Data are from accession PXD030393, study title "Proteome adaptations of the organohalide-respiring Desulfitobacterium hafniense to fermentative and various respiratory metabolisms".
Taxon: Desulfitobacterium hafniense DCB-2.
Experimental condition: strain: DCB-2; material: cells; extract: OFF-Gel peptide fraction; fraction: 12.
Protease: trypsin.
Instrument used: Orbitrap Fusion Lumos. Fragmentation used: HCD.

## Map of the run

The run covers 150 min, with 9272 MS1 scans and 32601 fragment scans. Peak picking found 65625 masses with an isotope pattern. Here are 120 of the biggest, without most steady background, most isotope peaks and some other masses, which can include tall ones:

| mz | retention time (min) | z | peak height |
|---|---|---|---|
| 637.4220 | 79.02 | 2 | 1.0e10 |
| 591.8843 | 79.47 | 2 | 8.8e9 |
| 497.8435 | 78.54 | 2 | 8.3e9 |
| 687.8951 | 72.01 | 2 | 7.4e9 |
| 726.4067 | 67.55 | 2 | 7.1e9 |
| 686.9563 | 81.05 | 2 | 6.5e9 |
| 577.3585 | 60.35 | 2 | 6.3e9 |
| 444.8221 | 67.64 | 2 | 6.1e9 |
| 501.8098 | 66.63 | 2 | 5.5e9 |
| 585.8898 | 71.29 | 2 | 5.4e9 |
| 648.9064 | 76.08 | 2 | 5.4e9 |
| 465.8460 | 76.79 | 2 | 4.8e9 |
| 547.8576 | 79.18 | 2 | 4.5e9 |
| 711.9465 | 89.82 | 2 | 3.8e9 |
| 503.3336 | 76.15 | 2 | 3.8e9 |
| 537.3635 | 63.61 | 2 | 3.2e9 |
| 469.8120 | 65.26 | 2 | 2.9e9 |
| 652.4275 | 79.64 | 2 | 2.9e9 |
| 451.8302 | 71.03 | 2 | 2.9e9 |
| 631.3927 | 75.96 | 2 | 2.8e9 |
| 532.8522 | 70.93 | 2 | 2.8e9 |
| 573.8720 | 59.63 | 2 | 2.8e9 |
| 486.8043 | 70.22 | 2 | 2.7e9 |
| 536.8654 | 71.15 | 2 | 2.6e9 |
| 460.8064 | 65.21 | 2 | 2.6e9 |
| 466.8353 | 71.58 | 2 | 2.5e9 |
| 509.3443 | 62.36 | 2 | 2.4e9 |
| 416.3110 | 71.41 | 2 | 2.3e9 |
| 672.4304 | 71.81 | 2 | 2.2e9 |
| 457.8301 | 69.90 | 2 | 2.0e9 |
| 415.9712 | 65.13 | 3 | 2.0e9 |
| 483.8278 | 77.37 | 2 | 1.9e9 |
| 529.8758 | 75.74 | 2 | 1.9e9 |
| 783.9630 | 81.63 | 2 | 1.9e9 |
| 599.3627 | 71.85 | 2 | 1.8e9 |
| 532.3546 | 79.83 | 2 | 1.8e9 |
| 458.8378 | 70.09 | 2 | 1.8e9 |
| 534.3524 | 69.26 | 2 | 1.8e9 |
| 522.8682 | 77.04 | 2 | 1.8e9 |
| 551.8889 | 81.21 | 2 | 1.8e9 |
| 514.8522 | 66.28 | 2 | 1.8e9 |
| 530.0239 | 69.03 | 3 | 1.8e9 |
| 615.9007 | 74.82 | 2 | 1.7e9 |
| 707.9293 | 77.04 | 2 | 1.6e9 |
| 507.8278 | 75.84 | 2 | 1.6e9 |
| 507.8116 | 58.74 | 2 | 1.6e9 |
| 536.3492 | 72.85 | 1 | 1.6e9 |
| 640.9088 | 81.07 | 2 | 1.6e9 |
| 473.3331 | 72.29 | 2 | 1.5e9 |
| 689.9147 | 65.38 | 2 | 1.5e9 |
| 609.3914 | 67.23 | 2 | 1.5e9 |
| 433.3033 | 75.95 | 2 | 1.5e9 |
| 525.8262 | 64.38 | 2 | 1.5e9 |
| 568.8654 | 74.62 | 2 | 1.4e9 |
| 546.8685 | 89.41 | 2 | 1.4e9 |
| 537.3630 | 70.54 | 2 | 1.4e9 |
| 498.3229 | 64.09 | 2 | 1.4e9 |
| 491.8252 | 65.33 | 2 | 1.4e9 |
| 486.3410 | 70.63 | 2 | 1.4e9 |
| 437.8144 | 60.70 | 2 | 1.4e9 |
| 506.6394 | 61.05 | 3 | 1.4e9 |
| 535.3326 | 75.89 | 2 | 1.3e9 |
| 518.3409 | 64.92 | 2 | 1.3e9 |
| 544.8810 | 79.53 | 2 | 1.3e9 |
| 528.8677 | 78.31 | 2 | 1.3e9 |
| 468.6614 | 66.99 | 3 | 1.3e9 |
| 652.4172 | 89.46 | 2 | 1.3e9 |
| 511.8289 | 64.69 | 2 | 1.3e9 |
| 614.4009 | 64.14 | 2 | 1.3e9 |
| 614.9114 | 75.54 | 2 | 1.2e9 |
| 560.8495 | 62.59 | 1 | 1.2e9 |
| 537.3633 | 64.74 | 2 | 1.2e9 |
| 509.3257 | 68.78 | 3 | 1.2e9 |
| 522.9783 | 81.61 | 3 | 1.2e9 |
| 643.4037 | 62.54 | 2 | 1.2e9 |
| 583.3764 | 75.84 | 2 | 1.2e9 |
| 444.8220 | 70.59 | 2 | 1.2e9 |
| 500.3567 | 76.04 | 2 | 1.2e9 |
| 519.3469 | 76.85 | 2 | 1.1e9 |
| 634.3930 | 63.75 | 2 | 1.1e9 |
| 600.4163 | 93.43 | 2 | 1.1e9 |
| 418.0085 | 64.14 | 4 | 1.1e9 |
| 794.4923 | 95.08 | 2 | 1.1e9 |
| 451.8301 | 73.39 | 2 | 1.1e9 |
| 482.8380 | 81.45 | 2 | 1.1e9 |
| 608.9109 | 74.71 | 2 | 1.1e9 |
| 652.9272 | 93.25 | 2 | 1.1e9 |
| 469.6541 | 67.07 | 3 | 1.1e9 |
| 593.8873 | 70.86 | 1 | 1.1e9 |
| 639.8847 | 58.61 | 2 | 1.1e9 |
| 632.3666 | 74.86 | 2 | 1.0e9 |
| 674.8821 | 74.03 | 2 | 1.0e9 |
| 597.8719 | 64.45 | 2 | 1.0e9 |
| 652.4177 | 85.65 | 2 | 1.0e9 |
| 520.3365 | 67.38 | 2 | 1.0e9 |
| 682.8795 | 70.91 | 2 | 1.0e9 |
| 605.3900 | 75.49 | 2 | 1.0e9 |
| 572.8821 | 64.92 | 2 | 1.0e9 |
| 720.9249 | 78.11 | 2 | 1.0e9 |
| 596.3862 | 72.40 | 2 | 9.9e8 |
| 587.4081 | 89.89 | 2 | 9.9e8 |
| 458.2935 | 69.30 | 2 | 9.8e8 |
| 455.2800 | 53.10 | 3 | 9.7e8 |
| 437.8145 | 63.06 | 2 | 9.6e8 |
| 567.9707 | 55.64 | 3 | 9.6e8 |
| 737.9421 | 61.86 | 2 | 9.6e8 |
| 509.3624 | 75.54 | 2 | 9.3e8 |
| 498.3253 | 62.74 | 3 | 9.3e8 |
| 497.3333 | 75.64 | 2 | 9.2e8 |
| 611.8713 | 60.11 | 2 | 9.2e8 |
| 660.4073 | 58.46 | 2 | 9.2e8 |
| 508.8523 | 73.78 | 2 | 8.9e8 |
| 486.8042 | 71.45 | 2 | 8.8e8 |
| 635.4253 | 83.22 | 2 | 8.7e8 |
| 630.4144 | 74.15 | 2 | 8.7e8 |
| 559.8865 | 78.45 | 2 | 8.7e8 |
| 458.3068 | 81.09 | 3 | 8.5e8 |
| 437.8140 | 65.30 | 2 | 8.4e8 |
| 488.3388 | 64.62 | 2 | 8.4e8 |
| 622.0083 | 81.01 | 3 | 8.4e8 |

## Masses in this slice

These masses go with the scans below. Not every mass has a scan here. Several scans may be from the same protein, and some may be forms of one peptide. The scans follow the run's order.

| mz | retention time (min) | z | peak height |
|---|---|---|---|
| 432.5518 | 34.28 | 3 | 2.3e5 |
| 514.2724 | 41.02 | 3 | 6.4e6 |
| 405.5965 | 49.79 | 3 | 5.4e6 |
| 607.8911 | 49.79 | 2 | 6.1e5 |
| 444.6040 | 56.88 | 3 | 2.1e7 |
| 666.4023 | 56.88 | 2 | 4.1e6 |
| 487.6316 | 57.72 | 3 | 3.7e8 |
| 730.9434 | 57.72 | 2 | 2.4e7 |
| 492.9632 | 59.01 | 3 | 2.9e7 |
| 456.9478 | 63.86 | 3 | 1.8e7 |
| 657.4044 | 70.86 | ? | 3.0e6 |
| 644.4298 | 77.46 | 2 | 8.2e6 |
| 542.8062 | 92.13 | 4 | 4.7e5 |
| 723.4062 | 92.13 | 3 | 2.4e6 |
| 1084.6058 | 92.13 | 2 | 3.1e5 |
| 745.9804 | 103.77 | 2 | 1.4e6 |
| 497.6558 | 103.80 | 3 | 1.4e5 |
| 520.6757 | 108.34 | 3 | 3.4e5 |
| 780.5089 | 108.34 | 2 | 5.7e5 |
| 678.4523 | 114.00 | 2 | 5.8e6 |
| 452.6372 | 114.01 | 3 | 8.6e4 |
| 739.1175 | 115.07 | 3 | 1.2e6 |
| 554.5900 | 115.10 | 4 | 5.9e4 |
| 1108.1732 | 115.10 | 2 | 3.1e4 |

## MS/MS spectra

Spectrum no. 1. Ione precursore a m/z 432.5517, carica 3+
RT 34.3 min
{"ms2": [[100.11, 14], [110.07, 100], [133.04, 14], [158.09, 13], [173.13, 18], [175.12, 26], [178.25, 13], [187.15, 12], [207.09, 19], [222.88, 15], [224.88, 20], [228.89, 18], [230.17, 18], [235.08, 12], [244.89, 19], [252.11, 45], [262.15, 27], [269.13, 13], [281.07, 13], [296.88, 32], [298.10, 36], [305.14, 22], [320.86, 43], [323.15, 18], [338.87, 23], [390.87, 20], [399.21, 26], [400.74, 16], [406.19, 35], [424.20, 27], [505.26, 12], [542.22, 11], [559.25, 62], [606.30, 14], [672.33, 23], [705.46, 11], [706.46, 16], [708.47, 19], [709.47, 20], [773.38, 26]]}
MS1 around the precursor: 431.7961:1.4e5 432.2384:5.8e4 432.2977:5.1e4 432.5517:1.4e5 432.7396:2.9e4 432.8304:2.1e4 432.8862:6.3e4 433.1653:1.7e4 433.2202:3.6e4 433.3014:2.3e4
Top candidate: HNATVTIC(+57.02)HSR
Conf.: 99%
Fragment annotation: y1 at 175.12 | y2 at 262.15 | y3 at 399.21 | y4 at 559.25 | y5 at 672.33 | y6 at 773.38 | b2 at 252.11 | b3 at 323.15 | b4 at 424.20 | y1-17 at 158.09 | y4-17 at 542.22 | b2-17 at 235.08 | b3-18 at 305.14 | b4-18 at 406.19 | b5-18 at 505.26 | b6-18 at 606.30 | int. C(+57.02)H at 298.10 | immonium H at 110.07 | immonium C(cam) at 133.04

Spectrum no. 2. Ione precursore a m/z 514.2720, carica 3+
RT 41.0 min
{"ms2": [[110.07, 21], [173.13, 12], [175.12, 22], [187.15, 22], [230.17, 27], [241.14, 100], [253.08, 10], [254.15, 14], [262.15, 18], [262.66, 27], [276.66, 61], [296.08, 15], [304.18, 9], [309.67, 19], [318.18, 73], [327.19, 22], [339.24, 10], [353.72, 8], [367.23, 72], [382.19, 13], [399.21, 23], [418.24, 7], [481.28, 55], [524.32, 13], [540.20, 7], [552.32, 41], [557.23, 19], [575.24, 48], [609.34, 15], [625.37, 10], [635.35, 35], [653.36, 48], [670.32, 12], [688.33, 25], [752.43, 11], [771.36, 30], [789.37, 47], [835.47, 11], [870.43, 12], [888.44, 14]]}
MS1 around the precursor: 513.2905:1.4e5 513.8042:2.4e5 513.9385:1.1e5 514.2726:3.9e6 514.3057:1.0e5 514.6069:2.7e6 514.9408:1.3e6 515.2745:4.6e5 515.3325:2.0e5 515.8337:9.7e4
Top candidate: (+229.16)-HNATVTIC(+57.02)H(+15.99)SR
Conf.: 70%
Competing matches: something else [30%]
Fragment annotation: y1 at 175.12 | y2 at 262.15 | y4 at 575.24 | y5 at 688.33 | y6 at 789.37 | y7 at 888.44 | b1 at 367.23 | b2 at 481.28 | b2(2+) at 241.14 | b3 at 552.32 | b3(2+) at 276.66 | b4 at 653.36 | b4(2+) at 327.19 | b5 at 752.43 | y4-18 at 557.23 | y5-18 at 670.32 | y6-18 at 771.36 | y7-18 at 870.43 | b4-18 at 635.35 | b4-18(2+) at 318.18 | b6-18 at 835.47 | b6-18(2+) at 418.24 | a1 at 339.24 | a3 at 524.32 | a4 at 625.37 | immonium H at 110.07 | cleaved tag at 230.17

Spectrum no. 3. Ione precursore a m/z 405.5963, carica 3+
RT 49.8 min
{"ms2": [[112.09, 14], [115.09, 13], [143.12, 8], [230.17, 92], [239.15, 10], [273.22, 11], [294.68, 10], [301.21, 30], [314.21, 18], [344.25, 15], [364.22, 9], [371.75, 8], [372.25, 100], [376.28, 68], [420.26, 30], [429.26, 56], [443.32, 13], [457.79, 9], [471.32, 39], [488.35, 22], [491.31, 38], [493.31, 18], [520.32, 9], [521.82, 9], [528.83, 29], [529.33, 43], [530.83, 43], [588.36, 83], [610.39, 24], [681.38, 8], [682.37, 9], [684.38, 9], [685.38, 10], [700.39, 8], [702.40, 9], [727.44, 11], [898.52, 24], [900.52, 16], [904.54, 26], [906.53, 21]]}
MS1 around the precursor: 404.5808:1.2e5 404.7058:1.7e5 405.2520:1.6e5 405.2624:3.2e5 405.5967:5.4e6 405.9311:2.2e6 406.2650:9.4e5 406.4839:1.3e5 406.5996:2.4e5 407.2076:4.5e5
Top candidate: (+229.16)-AAVRPDK(+229.16)
Conf.: 99%
Fragment annotation: y1 at 376.28 | y2 at 491.31 | y3 at 588.36 | y3(2+) at 294.68 | y6(2+) at 457.79 | b1 at 301.21 | b2 at 372.25 | b3 at 471.32 | b4(2+) at 314.21 | b6(2+) at 420.26 | y4-17 at 727.44 | y4-17(2+) at 364.22 | b4-17 at 610.39 | a1 at 273.22 | a2 at 344.25 | a3 at 443.32 | immonium R-17 at 112.09 | cleaved tag at 230.17

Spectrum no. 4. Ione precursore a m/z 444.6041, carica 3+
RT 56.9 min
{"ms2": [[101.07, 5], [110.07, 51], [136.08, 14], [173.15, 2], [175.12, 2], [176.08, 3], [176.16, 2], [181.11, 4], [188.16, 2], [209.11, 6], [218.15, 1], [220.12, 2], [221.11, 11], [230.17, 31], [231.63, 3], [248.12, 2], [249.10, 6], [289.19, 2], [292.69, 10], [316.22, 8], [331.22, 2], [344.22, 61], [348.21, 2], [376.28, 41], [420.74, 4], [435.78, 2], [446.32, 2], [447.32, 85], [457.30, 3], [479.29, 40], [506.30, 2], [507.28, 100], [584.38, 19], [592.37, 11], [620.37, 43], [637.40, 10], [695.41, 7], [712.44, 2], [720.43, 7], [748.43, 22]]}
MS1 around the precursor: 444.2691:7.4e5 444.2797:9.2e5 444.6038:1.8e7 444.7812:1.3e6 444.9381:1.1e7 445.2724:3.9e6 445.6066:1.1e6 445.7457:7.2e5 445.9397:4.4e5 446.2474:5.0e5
Top candidate: (+229.16)-NYLQHAK(+229.16)
Conf.: 99%
Fragment annotation: y1 at 376.28 | y2 at 447.32 | y3 at 584.38 | y3(2+) at 292.69 | y4 at 712.44 | b1 at 344.22 | b2 at 507.28 | b3 at 620.37 | b4 at 748.43 | y4-17 at 695.41 | y4-17(2+) at 348.21 | a1 at 316.22 | a2 at 479.29 | a3 at 592.37 | a4 at 720.43 | int. HA-28 at 181.11 | int. HA at 209.11 | immonium Q at 101.07 | immonium H at 110.07 | immonium Y at 136.08 | cleaved tag at 230.17

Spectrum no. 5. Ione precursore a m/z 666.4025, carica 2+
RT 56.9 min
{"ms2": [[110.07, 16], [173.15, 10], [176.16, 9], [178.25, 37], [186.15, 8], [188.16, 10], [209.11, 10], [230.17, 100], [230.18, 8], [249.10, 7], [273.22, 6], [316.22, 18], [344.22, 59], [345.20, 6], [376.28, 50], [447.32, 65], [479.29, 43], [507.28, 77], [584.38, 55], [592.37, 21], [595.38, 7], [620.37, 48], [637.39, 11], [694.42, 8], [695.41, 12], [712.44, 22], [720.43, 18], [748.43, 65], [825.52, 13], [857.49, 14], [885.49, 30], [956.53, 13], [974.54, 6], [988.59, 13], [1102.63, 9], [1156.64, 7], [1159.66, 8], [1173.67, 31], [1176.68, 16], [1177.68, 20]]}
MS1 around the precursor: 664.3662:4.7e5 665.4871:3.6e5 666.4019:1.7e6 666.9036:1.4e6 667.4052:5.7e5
Same neutral mass as scan 4, at another charge and at about the same time. Recurring here: that scan's b1, b2, b3, b4, y1, y2, y3 and y4.
Top candidate: (+229.16)-NYLQHAK(+229.16)
Conf.: 99%
Fragment annotation: y1 at 376.28 | y2 at 447.32 | y3 at 584.38 | y4 at 712.44 | y5 at 825.52 | y6 at 988.59 | b1 at 344.22 | b2 at 507.28 | b3 at 620.37 | b4 at 748.43 | b5 at 885.49 | b6 at 956.53 | y4-18 at 694.42 | y4-17 at 695.41 | a1 at 316.22 | a2 at 479.29 | a3 at 592.37 | a4 at 720.43 | a5 at 857.49 | int. HA at 209.11 | immonium H at 110.07 | cleaved tag at 230.17

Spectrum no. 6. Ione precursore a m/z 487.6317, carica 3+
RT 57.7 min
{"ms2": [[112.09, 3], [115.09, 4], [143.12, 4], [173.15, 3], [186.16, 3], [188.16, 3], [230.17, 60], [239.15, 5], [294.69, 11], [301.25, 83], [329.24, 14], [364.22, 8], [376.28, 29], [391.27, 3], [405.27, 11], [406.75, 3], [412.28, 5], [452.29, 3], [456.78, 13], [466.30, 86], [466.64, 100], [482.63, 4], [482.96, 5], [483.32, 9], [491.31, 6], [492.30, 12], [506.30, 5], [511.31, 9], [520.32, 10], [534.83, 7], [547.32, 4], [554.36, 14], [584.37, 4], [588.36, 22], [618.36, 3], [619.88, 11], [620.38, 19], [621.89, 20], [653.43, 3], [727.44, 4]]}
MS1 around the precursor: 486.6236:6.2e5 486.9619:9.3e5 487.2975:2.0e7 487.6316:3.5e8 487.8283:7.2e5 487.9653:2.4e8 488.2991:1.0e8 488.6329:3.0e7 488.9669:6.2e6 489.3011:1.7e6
Compared with scan 3, the neutral mass is about 246.11 Da heavier. The peaks in common include scan 3's y1, y2, y3 and y3(2+). Moved by the same mass: that scan's b1 to 547.32 (b3 here), b2 to 618.36 (b4 here).
Top candidate: (+229.16)-VM(+15.99)AAVRPDK(+229.16)
Conf.: 99%
Fragment annotation: y1 at 376.28 | y2 at 491.31 | y3 at 588.36 | y3(2+) at 294.69 | b1 at 329.24 | b3 at 547.32 | b4 at 618.36 | y4-17 at 727.44 | y4-17(2+) at 364.22 | b2-64 at 412.28 | b3-64 at 483.32 | b4-64 at 554.36 | b5-64 at 653.43 | a1 at 301.25 | prec-64(3+) at 466.30 | immonium R-17 at 112.09 | cleaved tag at 230.17 | prec-64(3+) isotope at 466.64

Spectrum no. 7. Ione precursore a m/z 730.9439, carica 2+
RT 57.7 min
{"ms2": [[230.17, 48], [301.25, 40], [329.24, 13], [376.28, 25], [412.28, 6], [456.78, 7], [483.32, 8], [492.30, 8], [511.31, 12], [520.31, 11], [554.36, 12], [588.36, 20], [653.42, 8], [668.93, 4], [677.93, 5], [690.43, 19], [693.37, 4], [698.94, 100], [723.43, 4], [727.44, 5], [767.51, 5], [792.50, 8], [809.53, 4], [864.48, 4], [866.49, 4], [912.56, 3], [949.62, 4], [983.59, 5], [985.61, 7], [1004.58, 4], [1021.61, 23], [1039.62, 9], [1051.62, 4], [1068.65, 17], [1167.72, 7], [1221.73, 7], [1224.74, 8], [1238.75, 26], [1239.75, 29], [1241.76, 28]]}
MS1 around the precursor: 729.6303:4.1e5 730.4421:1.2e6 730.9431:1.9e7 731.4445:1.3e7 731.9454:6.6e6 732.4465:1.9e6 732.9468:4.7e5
Same neutral mass as scan 6, at another charge and at about the same time. The peaks in common include scan 6's b1, y1 and y3.
Top candidate: (+229.16)-VM(+15.99)AAVRPDK(+229.16)
Conf.: 98%
Fragment annotation: y1 at 376.28 | y3 at 588.36 | y7 at 985.61 | b1 at 329.24 | y4-17 at 727.44 | a1 at 301.25 | cleaved tag at 230.17

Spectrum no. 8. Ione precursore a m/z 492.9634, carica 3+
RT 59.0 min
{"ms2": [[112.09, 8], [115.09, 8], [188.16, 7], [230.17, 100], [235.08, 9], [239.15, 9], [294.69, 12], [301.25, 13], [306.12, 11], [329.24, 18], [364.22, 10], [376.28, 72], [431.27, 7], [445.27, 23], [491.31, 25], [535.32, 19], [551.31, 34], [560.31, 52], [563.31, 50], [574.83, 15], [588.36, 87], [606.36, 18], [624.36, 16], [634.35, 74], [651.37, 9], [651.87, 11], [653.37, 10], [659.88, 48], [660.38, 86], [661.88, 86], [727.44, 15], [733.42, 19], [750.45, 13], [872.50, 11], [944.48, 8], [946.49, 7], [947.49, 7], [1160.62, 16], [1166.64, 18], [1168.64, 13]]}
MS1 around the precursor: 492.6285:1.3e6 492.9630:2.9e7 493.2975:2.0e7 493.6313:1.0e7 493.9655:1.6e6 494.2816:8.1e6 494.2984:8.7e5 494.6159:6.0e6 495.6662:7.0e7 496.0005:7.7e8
Relative to scan 6, this peptide measures about 16.00 Da heavier. The peaks in common include that scan's b1, y1, y2, y3 and y3(2+). Moved by the same mass: that scan's b3 to 563.31, b4 to 634.35.
Top candidate: (+229.16)-VM(+31.99)AAVRPDK(+229.16)
Conf.: 90%
Fragment annotation: y1 at 376.28 | y2 at 491.31 | y3 at 588.36 | y3(2+) at 294.69 | y8(2+) at 574.83 | b1 at 329.24 | b3 at 563.31 | b4 at 634.35 | b5 at 733.42 | b6(2+) at 445.27 | b8(2+) at 551.31 | y4-17 at 727.44 | y4-17(2+) at 364.22 | b6-17 at 872.50 | a1 at 301.25 | a3 at 535.32 | a4 at 606.36 | int. M(+31.99)A at 235.08 | int. M(+31.99)AA at 306.12 | immonium R-17 at 112.09 | cleaved tag at 230.17

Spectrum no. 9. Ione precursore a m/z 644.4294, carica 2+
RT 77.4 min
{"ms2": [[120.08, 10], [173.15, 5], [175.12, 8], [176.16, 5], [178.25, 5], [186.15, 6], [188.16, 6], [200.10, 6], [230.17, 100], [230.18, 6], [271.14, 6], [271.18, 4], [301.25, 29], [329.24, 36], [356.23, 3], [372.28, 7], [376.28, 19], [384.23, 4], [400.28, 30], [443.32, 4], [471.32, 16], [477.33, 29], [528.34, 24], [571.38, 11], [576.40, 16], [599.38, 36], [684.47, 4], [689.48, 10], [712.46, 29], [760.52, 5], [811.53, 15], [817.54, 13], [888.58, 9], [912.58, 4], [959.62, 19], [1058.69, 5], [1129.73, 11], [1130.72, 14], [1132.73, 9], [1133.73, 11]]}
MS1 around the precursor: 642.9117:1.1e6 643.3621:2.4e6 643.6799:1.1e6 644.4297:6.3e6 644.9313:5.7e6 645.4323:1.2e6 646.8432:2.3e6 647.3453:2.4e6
Top candidate: (+229.16)-VAAGALVTK(+229.16)
Conf.: 99%
Fragment annotation: y1 at 376.28 | y2 at 477.33 | y3 at 576.40 | y4 at 689.48 | y5 at 760.52 | y6 at 817.54 | y7 at 888.58 | y8 at 959.62 | b1 at 329.24 | b2 at 400.28 | b3 at 471.32 | b4 at 528.34 | b5 at 599.38 | b6 at 712.46 | b7 at 811.53 | b8 at 912.58 | a1 at 301.25 | a2 at 372.28 | a3 at 443.32 | a5 at 571.38 | a6 at 684.47 | int. AAG at 200.10 | int. AAGA at 271.14 | cleaved tag at 230.17

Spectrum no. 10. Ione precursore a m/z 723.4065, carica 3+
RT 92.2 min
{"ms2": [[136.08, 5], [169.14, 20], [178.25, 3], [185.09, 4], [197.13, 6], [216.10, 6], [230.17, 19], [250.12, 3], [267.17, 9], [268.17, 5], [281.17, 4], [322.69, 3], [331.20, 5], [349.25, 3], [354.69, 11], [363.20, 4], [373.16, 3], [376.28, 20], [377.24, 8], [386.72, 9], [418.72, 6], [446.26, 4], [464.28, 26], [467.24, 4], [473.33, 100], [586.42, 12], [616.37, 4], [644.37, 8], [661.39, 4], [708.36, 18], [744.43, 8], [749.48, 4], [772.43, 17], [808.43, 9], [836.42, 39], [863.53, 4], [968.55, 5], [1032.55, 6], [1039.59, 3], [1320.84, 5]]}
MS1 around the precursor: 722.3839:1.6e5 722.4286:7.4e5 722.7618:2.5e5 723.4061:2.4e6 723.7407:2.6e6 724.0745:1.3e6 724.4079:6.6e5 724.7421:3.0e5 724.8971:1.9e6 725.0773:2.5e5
Top candidate: (+229.16)-FSPM(+15.99)QPVATTNYLPK(+229.16)
Conf.: 99%
Fragment annotation: y1 at 376.28 | y2 at 473.33 | y3 at 586.42 | y4 at 749.48 | y5 at 863.53 | b1 at 377.24 | b2 at 464.28 | b4 at 708.36 | b5 at 836.42 | b7 at 1032.55 | b2-18 at 446.26 | b4-64 at 644.37 | b5-64 at 772.43 | b7-64 at 968.55 | b8-64 at 1039.59 | a1 at 349.25 | a5 at 808.43 | int. PV-28 at 169.14 | int. SP at 185.09 | int. PV at 197.13 | int. TN at 216.10 | int. PVA at 268.17 | int. PM(+15.99)Q at 373.16 | immonium Y at 136.08 | cleaved tag at 230.17

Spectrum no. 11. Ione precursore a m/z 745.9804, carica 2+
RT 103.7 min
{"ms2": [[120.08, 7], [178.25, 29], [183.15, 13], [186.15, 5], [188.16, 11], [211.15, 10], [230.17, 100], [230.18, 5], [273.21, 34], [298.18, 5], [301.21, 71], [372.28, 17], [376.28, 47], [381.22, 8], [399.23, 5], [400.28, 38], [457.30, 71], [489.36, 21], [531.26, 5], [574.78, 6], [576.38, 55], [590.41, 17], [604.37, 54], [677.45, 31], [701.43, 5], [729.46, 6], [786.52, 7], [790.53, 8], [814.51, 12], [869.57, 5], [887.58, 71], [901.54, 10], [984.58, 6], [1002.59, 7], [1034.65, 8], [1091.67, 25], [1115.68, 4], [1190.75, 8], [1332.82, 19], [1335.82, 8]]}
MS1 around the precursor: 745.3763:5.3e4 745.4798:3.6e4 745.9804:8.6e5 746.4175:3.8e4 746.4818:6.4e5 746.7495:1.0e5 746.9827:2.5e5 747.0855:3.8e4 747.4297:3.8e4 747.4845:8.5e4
Top candidate: (+229.16)-AVGFPLSTLK(+229.16)
Conf.: 99%
Fragment annotation: y1 at 376.28 | y2 at 489.36 | y3 at 590.41 | y4 at 677.45 | y5 at 790.53 | y6 at 887.58 | y7 at 1034.65 | y8 at 1091.67 | y9 at 1190.75 | b1 at 301.21 | b2 at 400.28 | b3 at 457.30 | b4 at 604.37 | b5 at 701.43 | b6 at 814.51 | b7 at 901.54 | b8 at 1002.59 | b9 at 1115.68 | y6-18 at 869.57 | b8-18 at 984.58 | a1 at 273.21 | a2 at 372.28 | a4 at 576.38 | a6 at 786.52 | int. PL-28 at 183.15 | int. PL at 211.15 | int. PLS at 298.18 | int. PLST at 399.23 | immonium F at 120.08 | cleaved tag at 230.17

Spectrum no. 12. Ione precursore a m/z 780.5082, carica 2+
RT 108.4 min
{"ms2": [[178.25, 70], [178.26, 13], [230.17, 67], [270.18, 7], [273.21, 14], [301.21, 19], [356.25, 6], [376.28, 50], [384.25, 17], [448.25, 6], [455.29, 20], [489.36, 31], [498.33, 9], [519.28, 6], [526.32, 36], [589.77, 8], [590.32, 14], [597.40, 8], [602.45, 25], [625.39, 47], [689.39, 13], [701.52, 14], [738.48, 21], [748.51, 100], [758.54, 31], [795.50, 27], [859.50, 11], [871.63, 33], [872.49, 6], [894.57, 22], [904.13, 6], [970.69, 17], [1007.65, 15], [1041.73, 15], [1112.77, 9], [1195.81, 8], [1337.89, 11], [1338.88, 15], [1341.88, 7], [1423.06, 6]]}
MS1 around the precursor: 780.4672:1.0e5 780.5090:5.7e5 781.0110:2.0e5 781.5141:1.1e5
Top candidate: (+229.16)-AM(+15.99)AAVLGVILK(+229.16)
Conf.: 99%
Fragment annotation: y1 at 376.28 | y2 at 489.36 | y3 at 602.45 | y4 at 701.52 | y5 at 758.54 | y6 at 871.63 | y7 at 970.69 | y8 at 1041.73 | y9 at 1112.77 | b1 at 301.21 | b2 at 448.25 | b3 at 519.28 | b4 at 590.32 | b5 at 689.39 | b7 at 859.50 | y10-64 at 1195.81 | b2-64 at 384.25 | b3-64 at 455.29 | b4-64 at 526.32 | b5-64 at 625.39 | b6-64 at 738.48 | b7-64 at 795.50 | b8-64 at 894.57 | b9-64 at 1007.65 | a1 at 273.21 | prec-64(2+) at 748.51 | int. VLG at 270.18 | cleaved tag at 230.17

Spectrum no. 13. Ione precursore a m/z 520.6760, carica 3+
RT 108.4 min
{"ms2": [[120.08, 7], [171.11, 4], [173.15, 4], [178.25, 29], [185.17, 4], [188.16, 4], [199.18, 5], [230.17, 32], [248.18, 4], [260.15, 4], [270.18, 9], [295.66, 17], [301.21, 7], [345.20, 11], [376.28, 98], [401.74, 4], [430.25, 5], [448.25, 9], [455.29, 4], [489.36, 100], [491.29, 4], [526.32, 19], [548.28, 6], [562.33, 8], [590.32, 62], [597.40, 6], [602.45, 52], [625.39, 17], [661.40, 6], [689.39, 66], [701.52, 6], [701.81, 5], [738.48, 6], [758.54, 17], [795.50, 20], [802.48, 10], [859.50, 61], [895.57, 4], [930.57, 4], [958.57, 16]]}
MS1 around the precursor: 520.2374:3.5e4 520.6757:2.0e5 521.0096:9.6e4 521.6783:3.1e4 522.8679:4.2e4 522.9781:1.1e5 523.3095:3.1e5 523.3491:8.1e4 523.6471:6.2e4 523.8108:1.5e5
The same neutral mass as scan 12, in a different charge state and at about the same time. Recurring here: scan 12's b4, b5, b7, y1, y2, y3, y4 and y5.
Top candidate: (+229.16)-AM(+15.99)AAVLGVILK(+229.16)
Conf.: 99%
Fragment annotation: y1 at 376.28 | y2 at 489.36 | y3 at 602.45 | y4 at 701.52 | y5 at 758.54 | b1 at 301.21 | b2 at 448.25 | b4 at 590.32 | b5 at 689.39 | b6 at 802.48 | b7 at 859.50 | b8 at 958.57 | b3-64 at 455.29 | b4-64 at 526.32 | b5-64 at 625.39 | b6-64 at 738.48 | b7-64 at 795.50 | a3 at 491.29 | a4 at 562.33 | a5 at 661.40 | a8 at 930.57 | int. AV at 171.11 | int. VLG at 270.18 | cleaved tag at 230.17

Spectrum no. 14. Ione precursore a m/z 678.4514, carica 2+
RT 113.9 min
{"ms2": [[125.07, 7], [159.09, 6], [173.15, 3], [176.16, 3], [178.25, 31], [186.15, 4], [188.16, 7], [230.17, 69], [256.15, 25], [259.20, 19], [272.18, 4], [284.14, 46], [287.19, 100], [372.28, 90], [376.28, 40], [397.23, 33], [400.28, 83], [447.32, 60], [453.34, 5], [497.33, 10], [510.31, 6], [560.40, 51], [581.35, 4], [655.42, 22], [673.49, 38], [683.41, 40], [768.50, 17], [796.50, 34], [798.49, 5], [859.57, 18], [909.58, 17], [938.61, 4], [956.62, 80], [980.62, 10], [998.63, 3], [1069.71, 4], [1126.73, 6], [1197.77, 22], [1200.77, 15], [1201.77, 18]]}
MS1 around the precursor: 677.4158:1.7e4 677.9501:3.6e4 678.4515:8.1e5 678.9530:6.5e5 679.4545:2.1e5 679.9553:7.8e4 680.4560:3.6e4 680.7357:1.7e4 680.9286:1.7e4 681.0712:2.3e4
Top candidate: (+229.16)-GLPWLLAK(+229.16)
Conf.: 99%
Fragment annotation: y1 at 376.28 | y2 at 447.32 | y3 at 560.40 | y4 at 673.49 | y5 at 859.57 | y6 at 956.62 | y7 at 1069.71 | b1 at 287.19 | b2 at 400.28 | b3 at 497.33 | b4 at 683.41 | b5 at 796.50 | b6 at 909.58 | b7 at 980.62 | a1 at 259.20 | a2 at 372.28 | a4 at 655.42 | a5 at 768.50 | int. PW-28 at 256.15 | int. PW at 284.14 | int. LPW at 397.23 | int. LPWL at 510.31 | int. PWLLA at 581.35 | immonium W at 159.09 | cleaved tag at 230.17

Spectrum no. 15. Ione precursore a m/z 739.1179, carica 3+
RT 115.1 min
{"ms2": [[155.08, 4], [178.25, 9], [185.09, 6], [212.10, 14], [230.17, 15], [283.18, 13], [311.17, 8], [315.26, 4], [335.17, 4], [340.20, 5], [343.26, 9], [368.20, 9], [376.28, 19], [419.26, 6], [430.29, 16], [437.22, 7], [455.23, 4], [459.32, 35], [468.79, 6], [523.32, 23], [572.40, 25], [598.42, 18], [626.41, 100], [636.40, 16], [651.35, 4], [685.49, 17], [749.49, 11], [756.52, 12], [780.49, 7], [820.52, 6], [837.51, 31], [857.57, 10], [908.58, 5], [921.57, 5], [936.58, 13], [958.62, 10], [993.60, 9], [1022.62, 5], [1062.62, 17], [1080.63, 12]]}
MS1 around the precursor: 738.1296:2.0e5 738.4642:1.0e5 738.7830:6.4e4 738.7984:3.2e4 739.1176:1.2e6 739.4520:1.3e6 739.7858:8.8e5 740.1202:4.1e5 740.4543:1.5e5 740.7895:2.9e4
Top candidate: (+229.16)-ISPVPGGVGSLTTALIM(+15.99)K(+229.16)
Conf.: 99%
Fragment annotation: y1 at 376.28 | y2 at 523.32 | y3 at 636.40 | y4 at 749.49 | y5 at 820.52 | y6 at 921.57 | y7 at 1022.62 | b1 at 343.26 | b2 at 430.29 | b4 at 626.41 | b6 at 780.49 | b7 at 837.51 | b8 at 936.58 | b9 at 993.60 | b10 at 1080.63 | y2-64 at 459.32 | y3-64 at 572.40 | y4-64 at 685.49 | y5-64 at 756.52 | y6-64 at 857.57 | y7-64 at 958.62 | b10-18 at 1062.62 | a1 at 315.26 | a4 at 598.42 | a8 at 908.58 | int. PG at 155.08 | int. SP at 185.09 | int. PGG at 212.10 | int. VPGG at 311.17 | int. PGGVG at 368.20 | int. PGGVGS at 455.23 | cleaved tag at 230.17

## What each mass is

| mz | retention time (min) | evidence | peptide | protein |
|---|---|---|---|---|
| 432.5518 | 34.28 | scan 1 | HNATVTIC(+57.02)HSR | folD2 |
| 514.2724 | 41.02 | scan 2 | (+229.16)-HNATVTIC(+57.02)H(+15.99)SR (uncertain) | folD2, if the peptide is right |
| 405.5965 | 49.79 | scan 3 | (+229.16)-AAVRPDK(+229.16) | folD2 |
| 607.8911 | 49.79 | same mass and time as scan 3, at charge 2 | (+229.16)-AAVRPDK(+229.16) | folD2 |
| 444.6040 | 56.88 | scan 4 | (+229.16)-NYLQHAK(+229.16) | Fumarylacetoacetate (FAA) hydrolase (B8FRA4) |
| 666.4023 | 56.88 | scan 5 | (+229.16)-NYLQHAK(+229.16) | Fumarylacetoacetate (FAA) hydrolase (B8FRA4) |
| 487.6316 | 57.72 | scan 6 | (+229.16)-VM(+15.99)AAVRPDK(+229.16) | folD2 |
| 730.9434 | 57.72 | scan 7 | (+229.16)-VM(+15.99)AAVRPDK(+229.16) | folD2 |
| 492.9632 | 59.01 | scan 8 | (+229.16)-VM(+31.99)AAVRPDK(+229.16) | folD2 |
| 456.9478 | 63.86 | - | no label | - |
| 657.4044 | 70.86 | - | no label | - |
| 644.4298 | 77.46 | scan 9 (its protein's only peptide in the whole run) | (+229.16)-VAAGALVTK(+229.16) | UDP-3-O-(3-hydroxymyristoyl)-like protein (B8FWK5) (rests on one peptide) |
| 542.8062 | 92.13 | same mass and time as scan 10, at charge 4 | (+229.16)-FSPM(+15.99)QPVATTNYLPK(+229.16) | 4Fe-4S ferredoxin iron-sulfur binding domain protein (B8FS20) |
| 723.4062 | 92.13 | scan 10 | (+229.16)-FSPM(+15.99)QPVATTNYLPK(+229.16) | 4Fe-4S ferredoxin iron-sulfur binding domain protein (B8FS20) |
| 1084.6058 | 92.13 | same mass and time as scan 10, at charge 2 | (+229.16)-FSPM(+15.99)QPVATTNYLPK(+229.16) | 4Fe-4S ferredoxin iron-sulfur binding domain protein (B8FS20) |
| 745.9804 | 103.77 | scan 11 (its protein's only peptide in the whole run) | (+229.16)-AVGFPLSTLK(+229.16) | Pseudouridine synthase (B8FPJ7) (rests on one peptide) |
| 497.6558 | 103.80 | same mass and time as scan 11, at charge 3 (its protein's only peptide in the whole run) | (+229.16)-AVGFPLSTLK(+229.16) | Pseudouridine synthase (B8FPJ7) (rests on one peptide) |
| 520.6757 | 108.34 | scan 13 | (+229.16)-AM(+15.99)AAVLGVILK(+229.16) | 4Fe-4S ferredoxin iron-sulfur binding domain protein (B8FS20) |
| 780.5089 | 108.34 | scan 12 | (+229.16)-AM(+15.99)AAVLGVILK(+229.16) | 4Fe-4S ferredoxin iron-sulfur binding domain protein (B8FS20) |
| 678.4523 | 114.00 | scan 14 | (+229.16)-GLPWLLAK(+229.16) | Fumarylacetoacetate (FAA) hydrolase (B8FRA4) |
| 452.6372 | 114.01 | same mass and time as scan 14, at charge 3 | (+229.16)-GLPWLLAK(+229.16) | Fumarylacetoacetate (FAA) hydrolase (B8FRA4) |
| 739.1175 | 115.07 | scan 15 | (+229.16)-ISPVPGGVGSLTTALIM(+15.99)K(+229.16) | folD2 |
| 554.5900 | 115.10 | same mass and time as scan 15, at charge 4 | (+229.16)-ISPVPGGVGSLTTALIM(+15.99)K(+229.16) | folD2 |
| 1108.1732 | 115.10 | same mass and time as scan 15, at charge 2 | (+229.16)-ISPVPGGVGSLTTALIM(+15.99)K(+229.16) | folD2 |

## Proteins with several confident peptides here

- Scans 1, 3, 6, 7, 8 and 15: 4 peptides of Bifunctional protein FolD 2 (folD2, Q24UZ7). These scans cover residues 108-116, 180-190 and 253-270 of its 284 residues. Scan 2 may belong here too.
- Scans 4, 5 and 14: 2 peptides of Fumarylacetoacetate (FAA) hydrolase (Dhaf_1979, B8FRA4). These scans cover residues 11-17 and 100-107 of its 205 residues.
- Scans 10, 12 and 13: 2 peptides of 4Fe-4S ferredoxin iron-sulfur binding domain protein (Dhaf_2122, B8FS20). These scans cover residues 275-289 and 387-397 of its 421 residues.